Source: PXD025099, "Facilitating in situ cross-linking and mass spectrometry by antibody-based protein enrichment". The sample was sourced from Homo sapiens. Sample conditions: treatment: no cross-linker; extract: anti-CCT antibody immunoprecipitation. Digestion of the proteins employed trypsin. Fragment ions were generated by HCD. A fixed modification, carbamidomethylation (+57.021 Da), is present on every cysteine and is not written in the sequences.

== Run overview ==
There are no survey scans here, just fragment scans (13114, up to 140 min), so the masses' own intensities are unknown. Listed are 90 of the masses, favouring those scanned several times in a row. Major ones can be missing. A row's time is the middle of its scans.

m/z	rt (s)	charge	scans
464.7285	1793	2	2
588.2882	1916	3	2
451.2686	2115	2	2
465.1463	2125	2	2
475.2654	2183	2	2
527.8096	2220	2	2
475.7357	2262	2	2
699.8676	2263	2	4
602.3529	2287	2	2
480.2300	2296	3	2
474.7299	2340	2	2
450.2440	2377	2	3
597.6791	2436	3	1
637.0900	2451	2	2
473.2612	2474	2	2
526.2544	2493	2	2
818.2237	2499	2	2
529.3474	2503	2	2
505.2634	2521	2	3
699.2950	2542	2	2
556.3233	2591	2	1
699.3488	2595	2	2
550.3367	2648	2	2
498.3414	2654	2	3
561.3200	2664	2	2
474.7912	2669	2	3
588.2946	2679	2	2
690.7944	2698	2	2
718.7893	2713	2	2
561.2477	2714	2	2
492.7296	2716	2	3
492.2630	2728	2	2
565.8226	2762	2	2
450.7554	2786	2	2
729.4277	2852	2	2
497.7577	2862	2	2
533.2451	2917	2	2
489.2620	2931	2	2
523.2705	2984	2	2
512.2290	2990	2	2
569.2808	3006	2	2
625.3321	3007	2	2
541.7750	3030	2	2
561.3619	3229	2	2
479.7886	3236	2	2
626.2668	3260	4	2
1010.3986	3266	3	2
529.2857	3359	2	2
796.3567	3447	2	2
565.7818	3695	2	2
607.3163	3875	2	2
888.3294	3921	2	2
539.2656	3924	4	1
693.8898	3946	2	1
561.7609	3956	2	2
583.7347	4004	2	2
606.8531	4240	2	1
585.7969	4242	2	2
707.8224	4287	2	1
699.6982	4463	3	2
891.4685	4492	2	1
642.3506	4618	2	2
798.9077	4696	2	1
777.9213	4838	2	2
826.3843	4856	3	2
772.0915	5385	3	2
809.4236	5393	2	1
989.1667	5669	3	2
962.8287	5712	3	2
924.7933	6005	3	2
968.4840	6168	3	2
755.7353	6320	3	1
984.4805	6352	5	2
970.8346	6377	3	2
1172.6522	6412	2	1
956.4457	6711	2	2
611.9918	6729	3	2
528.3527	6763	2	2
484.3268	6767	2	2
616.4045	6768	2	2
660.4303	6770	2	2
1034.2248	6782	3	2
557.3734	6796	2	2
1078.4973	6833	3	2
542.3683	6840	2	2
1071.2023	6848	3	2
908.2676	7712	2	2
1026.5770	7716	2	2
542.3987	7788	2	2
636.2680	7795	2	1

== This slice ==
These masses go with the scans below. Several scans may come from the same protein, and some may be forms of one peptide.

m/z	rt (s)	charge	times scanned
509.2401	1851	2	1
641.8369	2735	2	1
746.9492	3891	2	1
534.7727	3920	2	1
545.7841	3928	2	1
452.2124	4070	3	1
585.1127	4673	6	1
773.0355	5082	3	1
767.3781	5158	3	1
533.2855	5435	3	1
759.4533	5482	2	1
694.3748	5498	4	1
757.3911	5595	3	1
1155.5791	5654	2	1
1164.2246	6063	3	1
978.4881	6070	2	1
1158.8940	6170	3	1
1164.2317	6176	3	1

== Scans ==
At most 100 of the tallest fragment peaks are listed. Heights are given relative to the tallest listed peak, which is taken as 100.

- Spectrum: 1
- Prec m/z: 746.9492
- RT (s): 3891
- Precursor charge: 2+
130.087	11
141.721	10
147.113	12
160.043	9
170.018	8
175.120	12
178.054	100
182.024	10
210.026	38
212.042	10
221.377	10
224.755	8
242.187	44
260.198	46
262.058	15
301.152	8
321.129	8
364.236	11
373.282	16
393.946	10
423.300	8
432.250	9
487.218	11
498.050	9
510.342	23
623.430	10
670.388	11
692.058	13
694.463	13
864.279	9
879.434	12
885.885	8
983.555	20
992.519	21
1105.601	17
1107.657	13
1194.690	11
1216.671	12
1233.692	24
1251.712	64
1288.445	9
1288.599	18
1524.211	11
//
Suggested sequence: LKGSGNLEAIHIIK
Match probability: 99%
Source protein: T-complex protein 1 subunit beta (CCT2, P78371)
Fragment ions: y12 at 1251.712, y2 at 260.198, b2 at 242.187, b12 at 1233.692, y4 at 510.342, b10 at 983.555, y3 at 373.282, y6 at 694.463, y10 at 1107.657, y1 at 147.113, b12-NH3 at 1216.671, y1-NH3 at 130.087, y11 at 1194.690, internal-IHI at 364.236, b7 at 670.388, y5 at 623.430

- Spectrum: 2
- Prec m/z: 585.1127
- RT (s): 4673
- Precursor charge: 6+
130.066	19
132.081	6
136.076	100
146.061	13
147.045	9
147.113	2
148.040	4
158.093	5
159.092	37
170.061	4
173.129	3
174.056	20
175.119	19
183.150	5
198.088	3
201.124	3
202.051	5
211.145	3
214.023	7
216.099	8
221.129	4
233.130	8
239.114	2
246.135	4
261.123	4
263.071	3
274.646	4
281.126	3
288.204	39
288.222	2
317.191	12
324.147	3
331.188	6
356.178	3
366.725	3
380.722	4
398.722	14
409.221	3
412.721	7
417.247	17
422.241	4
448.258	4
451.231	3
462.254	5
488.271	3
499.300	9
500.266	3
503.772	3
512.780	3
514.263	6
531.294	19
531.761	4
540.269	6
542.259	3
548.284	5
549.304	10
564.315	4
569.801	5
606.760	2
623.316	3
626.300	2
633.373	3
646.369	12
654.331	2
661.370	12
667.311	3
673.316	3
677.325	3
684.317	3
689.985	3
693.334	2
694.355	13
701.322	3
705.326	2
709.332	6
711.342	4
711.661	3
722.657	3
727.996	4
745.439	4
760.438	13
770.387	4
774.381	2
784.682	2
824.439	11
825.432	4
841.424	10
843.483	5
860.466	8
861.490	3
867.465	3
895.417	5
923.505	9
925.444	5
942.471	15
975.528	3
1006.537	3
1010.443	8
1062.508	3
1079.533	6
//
Suggested sequence: no reliable match

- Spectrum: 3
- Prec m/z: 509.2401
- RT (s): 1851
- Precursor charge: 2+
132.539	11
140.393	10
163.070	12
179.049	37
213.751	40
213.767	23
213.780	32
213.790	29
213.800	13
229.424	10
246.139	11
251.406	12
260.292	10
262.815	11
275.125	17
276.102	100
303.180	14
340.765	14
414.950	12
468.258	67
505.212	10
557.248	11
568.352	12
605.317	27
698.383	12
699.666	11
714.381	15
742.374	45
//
Suggested sequence: RVPDHHPC
Match probability: 99%
Source protein: T-complex protein 1 subunit beta (CCT2, P78371)
Fragment ions: y2 at 276.102, b4 at 468.258, b6 at 742.374, y1 at 179.049, b5 at 605.317, internal-HH at 275.125, a6 at 714.381

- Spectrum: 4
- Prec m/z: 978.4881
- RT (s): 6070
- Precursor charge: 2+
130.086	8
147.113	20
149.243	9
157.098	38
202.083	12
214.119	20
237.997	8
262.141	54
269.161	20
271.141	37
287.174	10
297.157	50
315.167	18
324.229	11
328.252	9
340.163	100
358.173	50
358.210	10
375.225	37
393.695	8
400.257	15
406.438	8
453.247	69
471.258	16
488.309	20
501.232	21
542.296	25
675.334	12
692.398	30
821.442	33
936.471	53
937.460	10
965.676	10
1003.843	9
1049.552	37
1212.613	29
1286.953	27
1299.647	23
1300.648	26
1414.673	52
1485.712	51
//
Suggested sequence: (+43.01)-LGGSLADSYLDEGFLLDK
Match probability: 90%
Source protein: T-complex protein 1 subunit beta (CCT2, P78371)
Fragment ions: b4-H2O at 340.163, b5-H2O at 453.247, y2 at 262.141, y8 at 936.471, y12 at 1414.673, y13 at 1485.712, b4 at 358.173, b1 at 157.098, y3 at 375.225, y9 at 1049.552, b3 at 271.141, y7 at 821.442, y6 at 692.398, y10 at 1212.613, y11 isotope at 1300.648, b6 at 542.296, y11 at 1299.647, b2 at 214.119, y4 at 488.309, y1 at 147.113, internal-GGSL at 315.167, b5 at 471.258, internal-GGS at 202.083, y1-NH3 at 130.086

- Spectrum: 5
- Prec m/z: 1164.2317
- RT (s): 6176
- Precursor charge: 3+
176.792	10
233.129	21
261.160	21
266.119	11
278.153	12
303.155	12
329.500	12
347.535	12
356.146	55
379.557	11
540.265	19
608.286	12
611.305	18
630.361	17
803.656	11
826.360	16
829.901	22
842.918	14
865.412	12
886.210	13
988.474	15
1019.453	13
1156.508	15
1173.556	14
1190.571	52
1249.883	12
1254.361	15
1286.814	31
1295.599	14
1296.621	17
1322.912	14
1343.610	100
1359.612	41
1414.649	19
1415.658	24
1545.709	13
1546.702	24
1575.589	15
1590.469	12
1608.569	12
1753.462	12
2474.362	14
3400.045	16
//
Suggested sequence: IFVGNVDGADTTPEELAALFAPYGTVM(+15.99)SCAVMK
Match probability: 85%
Close rivals: IFVGNVDGADTTPEELAALFAP(+15.99)YGTVMSCAVMK, probability 5%
The fragments leave the site open.
Source protein: RNA-binding protein 14 (RBM14, Q96PK6)
Fragment ions for the leading candidate: internal-PEE at 356.146, b12 at 1190.571, y12 at 1359.612, b15 isotope at 1546.702, b2 at 261.160, internal-PEELA at 540.265, internal-PEELAA at 611.305, b6 at 630.361, b10 at 988.474, b15 at 1545.709, y5 at 608.286, y2 at 278.153

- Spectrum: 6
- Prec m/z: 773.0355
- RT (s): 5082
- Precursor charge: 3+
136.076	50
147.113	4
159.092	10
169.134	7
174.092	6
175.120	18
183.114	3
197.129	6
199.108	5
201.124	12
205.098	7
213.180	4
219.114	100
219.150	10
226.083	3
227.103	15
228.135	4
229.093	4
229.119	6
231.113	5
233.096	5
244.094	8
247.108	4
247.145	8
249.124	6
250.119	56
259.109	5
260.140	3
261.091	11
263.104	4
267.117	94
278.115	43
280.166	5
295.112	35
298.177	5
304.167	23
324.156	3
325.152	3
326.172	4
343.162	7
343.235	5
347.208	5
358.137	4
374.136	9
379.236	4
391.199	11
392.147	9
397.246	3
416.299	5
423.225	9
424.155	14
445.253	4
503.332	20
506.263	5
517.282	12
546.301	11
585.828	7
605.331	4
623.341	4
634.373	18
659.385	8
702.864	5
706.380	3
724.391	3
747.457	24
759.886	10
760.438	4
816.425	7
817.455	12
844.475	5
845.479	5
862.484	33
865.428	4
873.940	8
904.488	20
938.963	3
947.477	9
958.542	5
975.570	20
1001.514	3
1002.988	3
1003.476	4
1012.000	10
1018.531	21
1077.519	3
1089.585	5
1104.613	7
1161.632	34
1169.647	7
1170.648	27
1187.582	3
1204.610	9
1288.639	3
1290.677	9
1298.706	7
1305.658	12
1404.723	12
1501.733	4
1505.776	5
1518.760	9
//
Suggested sequence: YMEFDLNNEGEIDLMSLKR
Match probability: 99%
Source protein: Allograft inflammatory factor 1-like (AIF1L, Q9BQI0)
Fragment ions: a2 at 267.117, imm(Y) at 136.076, b2 at 295.112, y10 at 1161.632, y7 at 862.484, y6 at 747.457, y4 at 503.332, y8 at 975.570, y5 at 634.373, y1 at 175.120, b3 at 424.155, internal-SL at 201.124, y12 at 1404.723, internal-ME at 261.091, y17^2 at 1012.000, y13^2 at 759.886, y16^2 at 947.477, y11 at 1290.677, y13 at 1518.760, internal-EFD-H2O at 374.136, internal-EFD at 392.147, y15^2 at 873.940, internal-NE at 244.094, y14^2 at 816.425, internal-DLN at 343.162, y9 at 1104.613, internal-DL at 229.119, y12^2 at 702.864, y3 at 416.299, internal-ME-CO at 233.096, y8-NH3 at 958.542, y7-H2O at 844.475, y17-NH3^2 at 1003.476, internal-NN at 229.093, internal-LN at 228.135, internal-NNE at 358.137, internal-FD at 263.104, y13-NH3 at 1501.733, y15-NH3^2 at 865.428, y18^2 at 1077.519, internal-NE-H2O at 226.083, y17-H2O^2 at 1002.988, internal-SL-H2O at 183.114, y16-NH3^2 at 938.963

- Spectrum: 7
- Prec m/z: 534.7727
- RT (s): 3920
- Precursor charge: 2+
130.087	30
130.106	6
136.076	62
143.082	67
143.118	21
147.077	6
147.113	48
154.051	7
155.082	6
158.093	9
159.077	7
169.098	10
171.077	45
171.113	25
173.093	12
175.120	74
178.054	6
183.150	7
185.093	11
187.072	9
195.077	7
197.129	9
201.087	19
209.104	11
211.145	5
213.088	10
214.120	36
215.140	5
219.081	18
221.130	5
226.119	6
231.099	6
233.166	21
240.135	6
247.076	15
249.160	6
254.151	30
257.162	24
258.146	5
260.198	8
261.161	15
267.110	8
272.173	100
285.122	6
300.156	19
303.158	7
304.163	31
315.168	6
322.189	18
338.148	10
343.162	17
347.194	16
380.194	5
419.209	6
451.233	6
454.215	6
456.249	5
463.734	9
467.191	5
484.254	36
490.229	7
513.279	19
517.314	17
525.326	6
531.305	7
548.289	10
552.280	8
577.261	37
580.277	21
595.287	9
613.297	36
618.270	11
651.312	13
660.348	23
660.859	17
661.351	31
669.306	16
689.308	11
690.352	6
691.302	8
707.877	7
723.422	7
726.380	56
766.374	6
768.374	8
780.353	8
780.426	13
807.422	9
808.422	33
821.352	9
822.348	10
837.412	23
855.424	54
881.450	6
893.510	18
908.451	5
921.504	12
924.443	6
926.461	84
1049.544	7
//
Suggested sequence: (+43.01)-VAEIEHAEK
Match probability: 90%
Source protein: T-complex protein 1 subunit beta (CCT2, P78371)
Fragment ions: y8 at 926.461, b1 at 143.082, y6 at 726.380, y7 at 855.424, y1 at 147.113, y5 at 613.297, b2 at 214.120, y4 at 484.254, y1-NH3 at 130.087, y7-H2O at 837.412, b3 at 343.162, y3 at 347.194, internal-EHA at 338.148, y5-H2O at 595.287, y8^2 at 463.734, internal-IEHA at 451.233, a3 at 315.168, y7-H2O^2 at 419.209, internal-IEH at 380.194, y2-H2O at 258.146, internal-EHAE at 467.191, y8-H2O at 908.451, b4 at 456.249

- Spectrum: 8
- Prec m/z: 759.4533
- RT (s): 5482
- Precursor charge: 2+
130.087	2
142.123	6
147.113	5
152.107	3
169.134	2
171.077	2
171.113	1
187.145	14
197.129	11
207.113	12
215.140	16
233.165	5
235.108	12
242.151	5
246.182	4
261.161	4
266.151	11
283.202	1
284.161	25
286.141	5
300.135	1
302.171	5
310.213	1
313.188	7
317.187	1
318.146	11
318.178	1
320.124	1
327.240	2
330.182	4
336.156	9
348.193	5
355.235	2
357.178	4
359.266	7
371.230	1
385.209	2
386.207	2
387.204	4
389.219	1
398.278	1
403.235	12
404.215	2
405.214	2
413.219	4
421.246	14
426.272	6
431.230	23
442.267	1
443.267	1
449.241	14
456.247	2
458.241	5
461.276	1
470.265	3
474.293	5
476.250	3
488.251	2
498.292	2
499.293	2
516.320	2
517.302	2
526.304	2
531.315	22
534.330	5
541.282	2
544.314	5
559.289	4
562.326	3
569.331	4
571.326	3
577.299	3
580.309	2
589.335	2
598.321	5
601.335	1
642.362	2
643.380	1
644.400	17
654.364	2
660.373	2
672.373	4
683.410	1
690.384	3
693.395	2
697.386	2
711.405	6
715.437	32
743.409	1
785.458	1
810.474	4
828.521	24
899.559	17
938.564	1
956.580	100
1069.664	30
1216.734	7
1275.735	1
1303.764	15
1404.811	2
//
Suggested sequence: LTSFIGAIAIGDLVK
Match probability: 99%
Source protein: T-complex protein 1 subunit beta (CCT2, P78371)
Fragment ions: y10 at 956.580, y7 at 715.437, y11 at 1069.664, b3-H2O at 284.161, y8 at 828.521, b4-H2O at 431.230, y5 at 531.315, y6 at 644.400, y9 at 899.559, b2 at 215.140, y13 at 1303.764, b4 at 449.241, a2 at 187.145, a4 at 421.246, internal-SF-CO at 207.113, internal-SF at 235.108, b2-H2O at 197.129, internal-TSF-H2O at 318.146, internal-TSF at 336.156, y3 at 359.266, y12 at 1216.734, internal-GAIA at 313.188, a5 at 534.330, b3 at 302.171, internal-IGA at 242.151, y4 at 474.293, internal-FI-CO at 233.165, internal-IGD at 286.141, y1 at 147.113, b5-H2O at 544.314, internal-SFI at 348.193, y2 at 246.182, internal-SFI-H2O at 330.182, internal-FI at 261.161, internal-AIGD at 357.178, b7-H2O at 672.373, b5 at 562.326, b7 at 690.384, y1-NH3 at 130.087, y14 at 1404.811, internal-SFIG at 405.214, internal-GDLV at 385.209, internal-IGAI at 355.235, b6-H2O at 601.335, internal-FIGA at 389.219, internal-IG at 171.113, y10-H2O at 938.564, b8-H2O at 785.458, y13-H2O^2 at 643.380

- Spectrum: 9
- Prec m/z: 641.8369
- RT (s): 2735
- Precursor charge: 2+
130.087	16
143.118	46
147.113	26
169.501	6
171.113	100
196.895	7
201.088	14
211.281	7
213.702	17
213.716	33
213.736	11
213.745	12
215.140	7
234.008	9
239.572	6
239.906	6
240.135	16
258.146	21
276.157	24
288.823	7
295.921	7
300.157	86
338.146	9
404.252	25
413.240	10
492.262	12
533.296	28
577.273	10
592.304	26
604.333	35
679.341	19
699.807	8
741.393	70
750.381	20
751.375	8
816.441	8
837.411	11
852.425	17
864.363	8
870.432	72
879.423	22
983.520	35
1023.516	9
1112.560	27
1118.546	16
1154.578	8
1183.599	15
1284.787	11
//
Suggested sequence: VAEIEHAEKEK
Match probability: 99%
Source protein: T-complex protein 1 subunit beta (CCT2, P78371)
Fragment ions: b2 at 171.113, b3 at 300.157, y7 at 870.432, y6 at 741.393, a2 at 143.118, y5 at 604.333, y8 at 983.520, y4 at 533.296, y9 at 1112.560, y10^2 at 592.304, y1 at 147.113, y3 at 404.252, y2 at 276.157, b8 at 879.423, y2-H2O at 258.146, b7 at 750.381, b6 at 679.341, y7-H2O at 852.425, y1-NH3 at 130.087, b10-H2O at 1118.546, y10 at 1183.599, internal-AE at 201.088, y8^2 at 492.262, b4 at 413.240, internal-EHA at 338.146

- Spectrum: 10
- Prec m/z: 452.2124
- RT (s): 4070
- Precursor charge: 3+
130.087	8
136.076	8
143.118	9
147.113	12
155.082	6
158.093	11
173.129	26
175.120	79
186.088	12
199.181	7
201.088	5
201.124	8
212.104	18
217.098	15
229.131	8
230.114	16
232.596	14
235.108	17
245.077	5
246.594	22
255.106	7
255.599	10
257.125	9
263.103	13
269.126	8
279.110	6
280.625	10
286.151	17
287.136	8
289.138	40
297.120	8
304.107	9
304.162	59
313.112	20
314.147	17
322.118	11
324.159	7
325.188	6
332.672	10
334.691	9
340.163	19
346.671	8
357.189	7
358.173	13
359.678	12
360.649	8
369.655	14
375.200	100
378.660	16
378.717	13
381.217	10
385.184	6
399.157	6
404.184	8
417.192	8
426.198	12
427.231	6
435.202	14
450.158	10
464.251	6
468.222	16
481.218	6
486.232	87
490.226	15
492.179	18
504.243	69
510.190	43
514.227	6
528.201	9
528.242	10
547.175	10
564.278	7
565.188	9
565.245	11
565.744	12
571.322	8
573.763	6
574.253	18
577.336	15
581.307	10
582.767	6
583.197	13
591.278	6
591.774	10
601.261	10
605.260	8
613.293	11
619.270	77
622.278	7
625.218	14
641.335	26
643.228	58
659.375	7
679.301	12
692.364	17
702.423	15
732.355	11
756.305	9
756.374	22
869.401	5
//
Suggested sequence: GATQQILDEAER with an aluminium ion in place of three protons (+23.958 Da); the site is not settled
Match probability: 90%
Source protein: T-complex protein 1 subunit beta (CCT2, P78371)
Fragment ions: y3 at 375.200, b5 at 486.232, y1 at 175.120, y4 at 504.243, y2 at 304.162, y5 at 643.228, y5-H2O^2 at 313.112, b4-H2O at 340.163, b3-H2O at 212.104, y2-H2O at 286.151, y6^2 at 378.660, b3 at 230.114, b5-H2O at 468.222, y8-H2O^2 at 490.226, y7^2 at 435.202, y6-H2O^2 at 369.655, y5-H2O at 625.218, b4 at 358.173, y7-H2O^2 at 426.198, y5^2 at 322.118, y1-NH3 at 158.093, b6-H2O at 581.307, internal-QQ at 257.125, y6 at 756.305, internal-QQ-CO at 229.131, y2-NH3 at 287.136, y3-H2O at 357.189, y7 at 869.401, internal-EA at 201.088

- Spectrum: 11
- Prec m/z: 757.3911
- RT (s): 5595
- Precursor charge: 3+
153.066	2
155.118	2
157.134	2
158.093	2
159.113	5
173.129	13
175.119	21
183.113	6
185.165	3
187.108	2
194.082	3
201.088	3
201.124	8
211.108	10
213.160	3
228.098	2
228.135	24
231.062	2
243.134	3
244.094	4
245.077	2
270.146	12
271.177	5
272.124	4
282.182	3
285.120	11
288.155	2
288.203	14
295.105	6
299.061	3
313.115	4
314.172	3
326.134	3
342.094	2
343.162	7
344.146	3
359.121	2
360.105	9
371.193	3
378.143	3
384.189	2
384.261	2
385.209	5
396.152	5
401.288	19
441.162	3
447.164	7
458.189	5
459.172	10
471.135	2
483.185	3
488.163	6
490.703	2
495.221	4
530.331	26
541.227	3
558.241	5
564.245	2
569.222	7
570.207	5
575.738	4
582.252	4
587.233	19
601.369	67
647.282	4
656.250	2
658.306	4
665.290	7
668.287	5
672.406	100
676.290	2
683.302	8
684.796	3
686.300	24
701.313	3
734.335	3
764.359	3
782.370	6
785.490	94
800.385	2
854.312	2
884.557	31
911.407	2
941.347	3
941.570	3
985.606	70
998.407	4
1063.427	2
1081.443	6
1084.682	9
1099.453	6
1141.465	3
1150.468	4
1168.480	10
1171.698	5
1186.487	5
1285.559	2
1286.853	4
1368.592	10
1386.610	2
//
Suggested sequence: VQDDEVGD(-18.01)GTTSVTVLAAELLR
Match probability: 45%
Close rivals: VQDDEVGDGT(-18.01)TSVTVLAAELLR, probability 25%; VQDDEVGDGTT(-18.01)SVTVLAAELLR, probability 20%
The fragments leave the site open.
Source protein: T-complex protein 1 subunit beta (CCT2, P78371)
Fragment ions for the leading candidate: y6 at 672.406, y7 at 785.490, y9 at 985.606, y5 at 601.369, y8 at 884.557, y4 at 530.331, b6 at 686.300, b2 at 228.135, y1 at 175.119, b5 at 587.233, y3 at 401.288, y2 at 288.203, internal-VT-CO at 173.129, internal-TSV-H2O at 270.146, b2-NH3 at 211.108, b12-H2O at 1168.480, internal-DDEV at 459.172, b14-H2O at 1368.592, internal-DDE at 360.105, y10 at 1084.682, internal-VT at 201.124, b5-H2O at 569.222, b3 at 343.162, internal-QDDE at 488.163, internal-VT-H2O at 183.113, b11-H2O at 1081.443, b11 at 1099.453, internal-LAAE at 385.209, b5-NH3 at 570.207, b6-H2O at 668.287, y11 at 1171.698, internal-SV-CO at 159.113, b4 at 458.189, y2-NH3 at 271.177, b12 at 1186.487, b10 at 998.407, internal-QD at 244.094, internal-GD(-18.01)GT at 313.115, internal-AAE at 272.124, a6 at 658.306, internal-AEL at 314.172, internal-AE at 201.088, b3-NH3 at 326.134, internal-VL at 213.160, internal-VL-CO at 185.165, internal-EL at 243.134, internal-DEV at 344.146, b4-NH3 at 441.162, y1-NH3 at 158.093, internal-DE at 245.077, internal-DDE-H2O at 342.094, b13 at 1285.559, internal-TSV at 288.155, internal-DD at 231.062, y3-NH3 at 384.261, internal-SV at 187.108, b14 at 1386.610, internal-QDD at 359.121

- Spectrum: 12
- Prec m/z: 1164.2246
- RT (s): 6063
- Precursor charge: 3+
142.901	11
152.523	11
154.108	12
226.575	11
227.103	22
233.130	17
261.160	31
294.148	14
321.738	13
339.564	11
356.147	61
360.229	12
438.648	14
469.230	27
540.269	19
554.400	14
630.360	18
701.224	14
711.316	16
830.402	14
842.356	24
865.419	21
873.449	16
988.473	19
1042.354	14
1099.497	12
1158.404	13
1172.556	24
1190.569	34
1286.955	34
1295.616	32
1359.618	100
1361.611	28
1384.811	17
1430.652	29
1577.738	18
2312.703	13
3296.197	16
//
The same precursor as scan 5, but 2 min earlier. A modification may sit on another residue here, which would move the fragments between the two sites. The peaks in common include that scan's b2, b6, b10, b12 and y12.
Suggested sequence: IFVGNVDGADTTPEELAALFAPYGTVMSCAVM(+15.99)K
Match probability: 90%
Source protein: RNA-binding protein 14 (RBM14, Q96PK6)
Fragment ions: y12 at 1359.618, internal-PEE at 356.147, b12 at 1190.569, y12-CH4SO at 1295.616, b2 at 261.160, y13 at 1430.652, internal-PEEL at 469.230, y7 at 842.356, b12-H2O at 1172.556, internal-PE at 227.103, b10 at 988.473, internal-PEELA at 540.269, b6 at 630.360, b9 at 873.449, y6 at 711.316, y2 at 294.148, y10 at 1099.497, b3 at 360.229

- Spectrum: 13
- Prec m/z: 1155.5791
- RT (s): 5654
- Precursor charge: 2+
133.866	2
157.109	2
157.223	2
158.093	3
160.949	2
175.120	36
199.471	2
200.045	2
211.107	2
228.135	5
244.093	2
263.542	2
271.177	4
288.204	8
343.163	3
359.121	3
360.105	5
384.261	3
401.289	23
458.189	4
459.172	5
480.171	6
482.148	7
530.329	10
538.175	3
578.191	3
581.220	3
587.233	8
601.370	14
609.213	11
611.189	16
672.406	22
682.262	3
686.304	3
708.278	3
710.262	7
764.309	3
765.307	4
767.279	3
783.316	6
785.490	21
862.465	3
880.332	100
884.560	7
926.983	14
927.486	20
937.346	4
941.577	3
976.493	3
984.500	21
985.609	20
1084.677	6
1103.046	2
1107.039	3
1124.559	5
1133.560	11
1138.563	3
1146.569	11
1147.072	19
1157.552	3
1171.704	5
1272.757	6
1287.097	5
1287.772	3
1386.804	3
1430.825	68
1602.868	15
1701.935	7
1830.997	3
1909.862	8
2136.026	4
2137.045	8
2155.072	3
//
Suggested sequence: VQDDEVGDGTTSVTVLAAELLR plus a sodium ion in place of a proton (+21.982 Da), site not determined
Match probability: 90%
Source protein: T-complex protein 1 subunit beta (CCT2, P78371)
Fragment ions: b8 at 880.332, y14 at 1430.825, y1 at 175.120, y3 at 401.289, y6 at 672.406, y19^2 at 984.500, y7 at 785.490, y9 at 985.609, prec-NH3^2 at 1147.072, y16 at 1602.868, y5 at 601.370, prec-H2O^2 at 1146.569, b5 at 609.213, y4 at 530.329, b19 at 1909.862, b21 isotope at 2137.045, y2 at 288.204, y8 at 884.560, y17 at 1701.935, y12 at 1272.757, b4 at 480.171, y10 at 1084.677, b2 at 228.135, y11 at 1171.704, b7 at 765.307, b9 at 937.346, y2-NH3 at 271.177, b21 at 2136.026, a5 at 581.220, b6 at 708.278, b3 at 343.163, y18 at 1830.997, y3-NH3 at 384.261, y1-NH3 at 158.093, y1-H2O at 157.109, internal-QD at 244.093, b2-NH3 at 211.107

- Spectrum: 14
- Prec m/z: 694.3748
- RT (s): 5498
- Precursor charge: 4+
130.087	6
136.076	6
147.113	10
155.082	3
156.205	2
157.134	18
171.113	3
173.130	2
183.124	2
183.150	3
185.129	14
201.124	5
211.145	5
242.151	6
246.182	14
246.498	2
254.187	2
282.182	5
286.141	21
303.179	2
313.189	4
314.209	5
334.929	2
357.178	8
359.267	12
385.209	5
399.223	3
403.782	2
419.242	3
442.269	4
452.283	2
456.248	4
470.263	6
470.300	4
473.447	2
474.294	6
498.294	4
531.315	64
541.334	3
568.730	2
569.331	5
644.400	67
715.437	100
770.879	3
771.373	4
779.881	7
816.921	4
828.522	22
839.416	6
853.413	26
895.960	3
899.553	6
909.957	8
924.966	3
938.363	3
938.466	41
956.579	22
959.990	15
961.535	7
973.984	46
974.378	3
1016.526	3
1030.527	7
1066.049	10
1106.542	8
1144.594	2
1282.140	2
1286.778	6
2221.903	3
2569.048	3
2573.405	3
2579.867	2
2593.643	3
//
Relative to scan 8, this peptide measures about 1256.58 Da heavier. The peaks in common include scan 8's y3, y4, y5, y6, y7, y8, y9 and y10.
Suggested sequence: AGADEERAETARLTSFIGAIAIGDLVK
Match probability: 90%
Source protein: T-complex protein 1 subunit beta (CCT2, P78371)
Fragment ions: y7 at 715.437, y6 at 644.400, y5 at 531.315, b19^2 at 973.984, b18^2 at 938.466, b16^2 at 853.413, y10 at 956.579, y8 at 828.522, internal-IGD at 286.141, internal-AI-CO at 157.134, internal-AI at 185.129, y2 at 246.182, y3 at 359.267, y1 at 147.113, b21^2 at 1066.049, internal-AIGD at 357.178, b17^2 at 909.957, b20^2 at 1030.527, b15^2 at 779.881, internal-IGA at 242.151, y1-NH3 at 130.087, y9 at 899.553, y4 at 474.294, internal-GDLV at 385.209, internal-GAIA at 313.189, b15-NH3^2 at 771.373, b15-H2O^2 at 770.879, internal-IG at 171.113, internal-IGDL at 399.223

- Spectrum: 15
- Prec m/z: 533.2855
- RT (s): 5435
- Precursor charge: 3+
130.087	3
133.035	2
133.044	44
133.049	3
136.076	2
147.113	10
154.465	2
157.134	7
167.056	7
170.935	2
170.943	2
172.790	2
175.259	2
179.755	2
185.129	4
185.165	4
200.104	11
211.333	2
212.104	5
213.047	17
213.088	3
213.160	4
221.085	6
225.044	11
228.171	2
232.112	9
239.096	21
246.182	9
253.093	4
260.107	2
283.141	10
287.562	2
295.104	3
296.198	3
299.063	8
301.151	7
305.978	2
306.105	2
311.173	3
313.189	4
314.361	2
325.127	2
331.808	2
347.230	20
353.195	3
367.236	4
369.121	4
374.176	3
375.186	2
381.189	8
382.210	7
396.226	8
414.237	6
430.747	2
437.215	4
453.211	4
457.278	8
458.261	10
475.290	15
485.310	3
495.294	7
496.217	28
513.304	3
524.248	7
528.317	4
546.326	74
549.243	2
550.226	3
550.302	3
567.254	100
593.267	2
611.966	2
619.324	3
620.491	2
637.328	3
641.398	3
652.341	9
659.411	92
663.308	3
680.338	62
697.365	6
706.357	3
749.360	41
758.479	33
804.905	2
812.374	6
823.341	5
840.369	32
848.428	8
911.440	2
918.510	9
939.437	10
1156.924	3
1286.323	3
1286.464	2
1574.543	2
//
Suggested sequence: (+43.01)-SLHDALCVLAQTVK
Match probability: 85%
Source protein: T-complex protein 1 subunit beta (CCT2, P78371)
Fragment ions: b5 at 567.254, y6 at 659.411, y5 at 546.326, b6 at 680.338, imm(C(cam)) at 133.044, y7 at 758.479, b7 at 840.369, b4 at 496.217, y3 at 347.230, y4 at 475.290, internal-AQ at 200.104, b8 at 939.437, internal-AQT-H2O at 283.141, y4-NH3 at 458.261, y1 at 147.113, a6 at 652.341, internal-CV-CO at 232.112, y8 at 918.510, y2 at 246.182, b3 at 381.189, y4-H2O at 457.278, internal-AQT at 301.151, internal-AL-CO at 157.134, a7 at 812.374, internal-LAQT at 414.237, internal-VL-CO at 185.165, internal-LHDA at 437.215, internal-LAQ at 313.189, internal-HD at 253.093, internal-VL at 213.160, internal-AL at 185.129, y5-H2O at 528.317, a3 at 353.195, y1-NH3 at 130.087, y6-H2O at 641.398, a8 at 911.440, y2-H2O at 228.171, internal-CV at 260.107, b5-H2O at 549.243

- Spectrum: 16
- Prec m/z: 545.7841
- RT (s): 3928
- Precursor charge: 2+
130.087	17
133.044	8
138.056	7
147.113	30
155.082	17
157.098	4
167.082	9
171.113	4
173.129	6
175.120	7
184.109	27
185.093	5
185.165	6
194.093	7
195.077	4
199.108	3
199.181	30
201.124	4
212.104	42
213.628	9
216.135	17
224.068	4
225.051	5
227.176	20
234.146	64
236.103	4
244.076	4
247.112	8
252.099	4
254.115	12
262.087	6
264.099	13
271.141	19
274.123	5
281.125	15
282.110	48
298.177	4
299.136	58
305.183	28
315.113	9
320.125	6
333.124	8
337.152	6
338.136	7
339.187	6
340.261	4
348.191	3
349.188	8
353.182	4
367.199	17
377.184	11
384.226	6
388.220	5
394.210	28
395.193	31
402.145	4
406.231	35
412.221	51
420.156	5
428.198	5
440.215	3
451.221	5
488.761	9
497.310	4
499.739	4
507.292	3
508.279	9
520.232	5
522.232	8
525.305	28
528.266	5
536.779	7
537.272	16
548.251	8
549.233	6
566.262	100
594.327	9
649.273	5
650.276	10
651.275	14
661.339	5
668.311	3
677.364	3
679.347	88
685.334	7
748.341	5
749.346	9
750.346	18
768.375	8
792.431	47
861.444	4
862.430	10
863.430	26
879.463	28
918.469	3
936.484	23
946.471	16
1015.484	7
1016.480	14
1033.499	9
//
Suggested sequence: NPSLM(+15.99)KQEK
Match probability: 98%
Source protein: Isoform 4 of [F-actin]-monooxygenase MICAL2 (MICAL2, O94851-4)
Fragment ions: y5 at 679.347, b3 at 299.136, b4 at 412.221, b3-NH3 at 282.110, y6 at 792.431, b2 at 212.104, b4-NH3 at 395.193, y1 at 147.113, y7 at 879.463, b4-H2O at 394.210, a2 at 184.109, a3 at 271.141, y1-NH3 at 130.087, prec-NH3^2 at 537.272, b3-H2O at 281.125, y7-NH3 at 862.430, y8^2 at 488.761, internal-PS-H2O at 167.082, prec-H2O^2 at 536.779, b2-H2O at 194.093, a4 at 384.226, internal-SL-CO at 173.129, internal-PS at 185.093, y5-H2O at 661.339, internal-SL at 201.124, internal-PSL at 298.177, b2-NH3 at 195.077, internal-PS-CO at 157.098

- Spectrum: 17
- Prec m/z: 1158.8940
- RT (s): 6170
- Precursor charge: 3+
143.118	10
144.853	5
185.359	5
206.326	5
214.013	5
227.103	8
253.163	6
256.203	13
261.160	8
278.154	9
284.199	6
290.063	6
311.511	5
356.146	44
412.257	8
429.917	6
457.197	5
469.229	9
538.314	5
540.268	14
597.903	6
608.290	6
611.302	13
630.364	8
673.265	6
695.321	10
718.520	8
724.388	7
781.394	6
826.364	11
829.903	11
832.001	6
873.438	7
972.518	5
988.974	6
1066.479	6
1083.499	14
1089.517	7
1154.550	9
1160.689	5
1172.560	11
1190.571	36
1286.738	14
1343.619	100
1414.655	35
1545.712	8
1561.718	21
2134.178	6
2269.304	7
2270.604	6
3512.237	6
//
Compared with scan 12, the neutral mass is about 15.99 Da lighter. Recurring here: that scan's b2, b6 and b12. Moved by the same mass: scan 12's y2 to 278.154, y6 to 695.321, y7 to 826.364, y10 to 1083.499, y12 to 1343.619.
Suggested sequence: IFVGNVDGADTTPEELAALFAPYGTVMSCAVMK
Match probability: 90%
Source protein: RNA-binding protein 14 (RBM14, Q96PK6)
Fragment ions: y12 at 1343.619, internal-PEE at 356.146, b12 at 1190.571, y13 at 1414.655, y14 at 1561.718, internal-PEELA at 540.268, y10 at 1083.499, internal-PEELAA at 611.302, y7 at 826.364, b12-H2O at 1172.560, y6 at 695.321, internal-PEEL at 469.229, y2 at 278.154, internal-PE at 227.103, b6 at 630.364, b15 at 1545.712, b2 at 261.160, b11 at 1089.517, y10-NH3 at 1066.479, y5 at 608.290, internal-TPEE at 457.197

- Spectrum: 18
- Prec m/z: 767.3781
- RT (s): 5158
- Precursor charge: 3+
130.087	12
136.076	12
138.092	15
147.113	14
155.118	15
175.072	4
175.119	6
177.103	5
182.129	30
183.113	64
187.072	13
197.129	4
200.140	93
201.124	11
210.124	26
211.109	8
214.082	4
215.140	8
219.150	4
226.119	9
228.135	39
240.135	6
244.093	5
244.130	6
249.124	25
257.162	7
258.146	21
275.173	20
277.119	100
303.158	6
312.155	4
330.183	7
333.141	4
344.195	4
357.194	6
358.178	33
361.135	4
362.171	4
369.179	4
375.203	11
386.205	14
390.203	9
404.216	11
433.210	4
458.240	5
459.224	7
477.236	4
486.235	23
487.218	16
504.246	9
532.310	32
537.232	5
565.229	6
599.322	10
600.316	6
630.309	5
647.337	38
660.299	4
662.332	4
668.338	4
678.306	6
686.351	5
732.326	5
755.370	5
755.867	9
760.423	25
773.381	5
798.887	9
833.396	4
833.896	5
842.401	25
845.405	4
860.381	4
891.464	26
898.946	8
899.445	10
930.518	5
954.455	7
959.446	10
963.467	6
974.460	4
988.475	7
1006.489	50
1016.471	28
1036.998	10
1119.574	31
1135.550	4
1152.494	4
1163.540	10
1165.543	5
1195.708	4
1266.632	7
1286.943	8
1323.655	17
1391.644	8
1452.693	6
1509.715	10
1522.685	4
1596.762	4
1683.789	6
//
Suggested sequence: QVFEISSGEGFLDMIDKEQK
Match probability: 99%
Source protein: Phosducin-like protein (PDCL, Q13371)
Fragment ions: internal-FE at 277.119, a2 at 200.140, internal-IS-H2O at 183.113, y8 at 1006.489, b2 at 228.135, y5 at 647.337, b3-NH3 at 358.178, y4 at 532.310, y9 at 1119.574, b10-H2O at 1016.471, b2-H2O at 210.124, y7 at 891.464, y6 at 760.423, internal-FE-CO at 249.124, y15^2 at 842.401, b4-H2O at 486.235, y2-NH3 at 258.146, y2 at 275.173, y11 at 1323.655, b4-NH3 at 487.218, y2^2 at 138.092, y3-H2O at 386.205, y1 at 147.113, internal-GE at 187.072, y1-NH3 at 130.087, y3 at 404.216, internal-IS at 201.124, b3 at 375.203, y18^2 at 1036.998, y16^2 isotope at 899.445, b9-H2O at 959.446, b11-H2O at 1163.540, y13 at 1509.715, b5-H2O at 599.322, b4 at 504.246, internal-FEI at 390.203, y14^2 at 798.887, y16^2 at 898.946, b13-H2O at 1391.644, b2-NH3 at 211.109, y17-H2O^2 at 954.455, y2-H2O at 257.162, y8-H2O at 988.475, y10 at 1266.632, b3-H2O at 357.194, internal-DK at 244.130, y12 at 1452.693, y15 at 1683.789, y17^2 at 963.467, internal-GEG at 244.093, y15-NH3^2 at 833.896, b6-H2O at 686.351, y5-NH3 at 630.309, b7-H2O at 773.381, y13^2 at 755.370, y14 at 1596.762, internal-FEIS at 477.236, internal-GFLD at 433.210, internal-SSGE at 361.135, b14-H2O at 1522.685, internal-SS at 175.072, y11^2 at 662.332, y15-H2O^2 at 833.396

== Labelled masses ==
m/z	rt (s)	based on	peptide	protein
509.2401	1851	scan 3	RVPDHHPC	CCT2
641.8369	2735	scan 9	VAEIEHAEKEK	CCT2
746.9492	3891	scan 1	LKGSGNLEAIHIIK	CCT2
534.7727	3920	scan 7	(+43.01)-VAEIEHAEK	CCT2
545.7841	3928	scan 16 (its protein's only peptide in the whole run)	NPSLM(+15.99)KQEK	MICAL2 (rests on one peptide)
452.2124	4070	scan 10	GATQQILDEAER with an aluminium ion in place of three protons (+23.958 Da) (unlocalised)	CCT2
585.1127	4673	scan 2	no label	-
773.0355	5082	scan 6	YMEFDLNNEGEIDLMSLKR	AIF1L
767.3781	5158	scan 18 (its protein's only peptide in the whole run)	QVFEISSGEGFLDMIDKEQK	PDCL (rests on one peptide)
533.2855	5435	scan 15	(+43.01)-SLHDALCVLAQTVK	CCT2
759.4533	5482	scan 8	LTSFIGAIAIGDLVK	CCT2
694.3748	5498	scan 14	AGADEERAETARLTSFIGAIAIGDLVK	CCT2
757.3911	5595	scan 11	VQDDEVGD(-18.01)GTTSVTVLAAELLR (site uncertain)	CCT2
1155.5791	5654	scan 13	VQDDEVGDGTTSVTVLAAELLR, carrying a sodium ion in place of a proton (+21.982 Da) at an undetermined site	CCT2
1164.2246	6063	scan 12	IFVGNVDGADTTPEELAALFAPYGTVMSCAVM(+15.99)K	RBM14
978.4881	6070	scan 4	(+43.01)-LGGSLADSYLDEGFLLDK	CCT2
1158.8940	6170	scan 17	IFVGNVDGADTTPEELAALFAPYGTVMSCAVMK	RBM14
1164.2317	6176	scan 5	IFVGNVDGADTTPEELAALFAPYGTVM(+15.99)SCAVMK (site uncertain)	RBM14

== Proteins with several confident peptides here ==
- Scans 1, 3, 4, 7, 8, 9, 10, 11, 13, 14 and 15: 10 peptides of T-complex protein 1 subunit beta (CCT2, P78371). These scans cover residues 14-40, 90-111, 190-203, 205-222, 264-274, 377-402 and 528-535 of its 535 residues.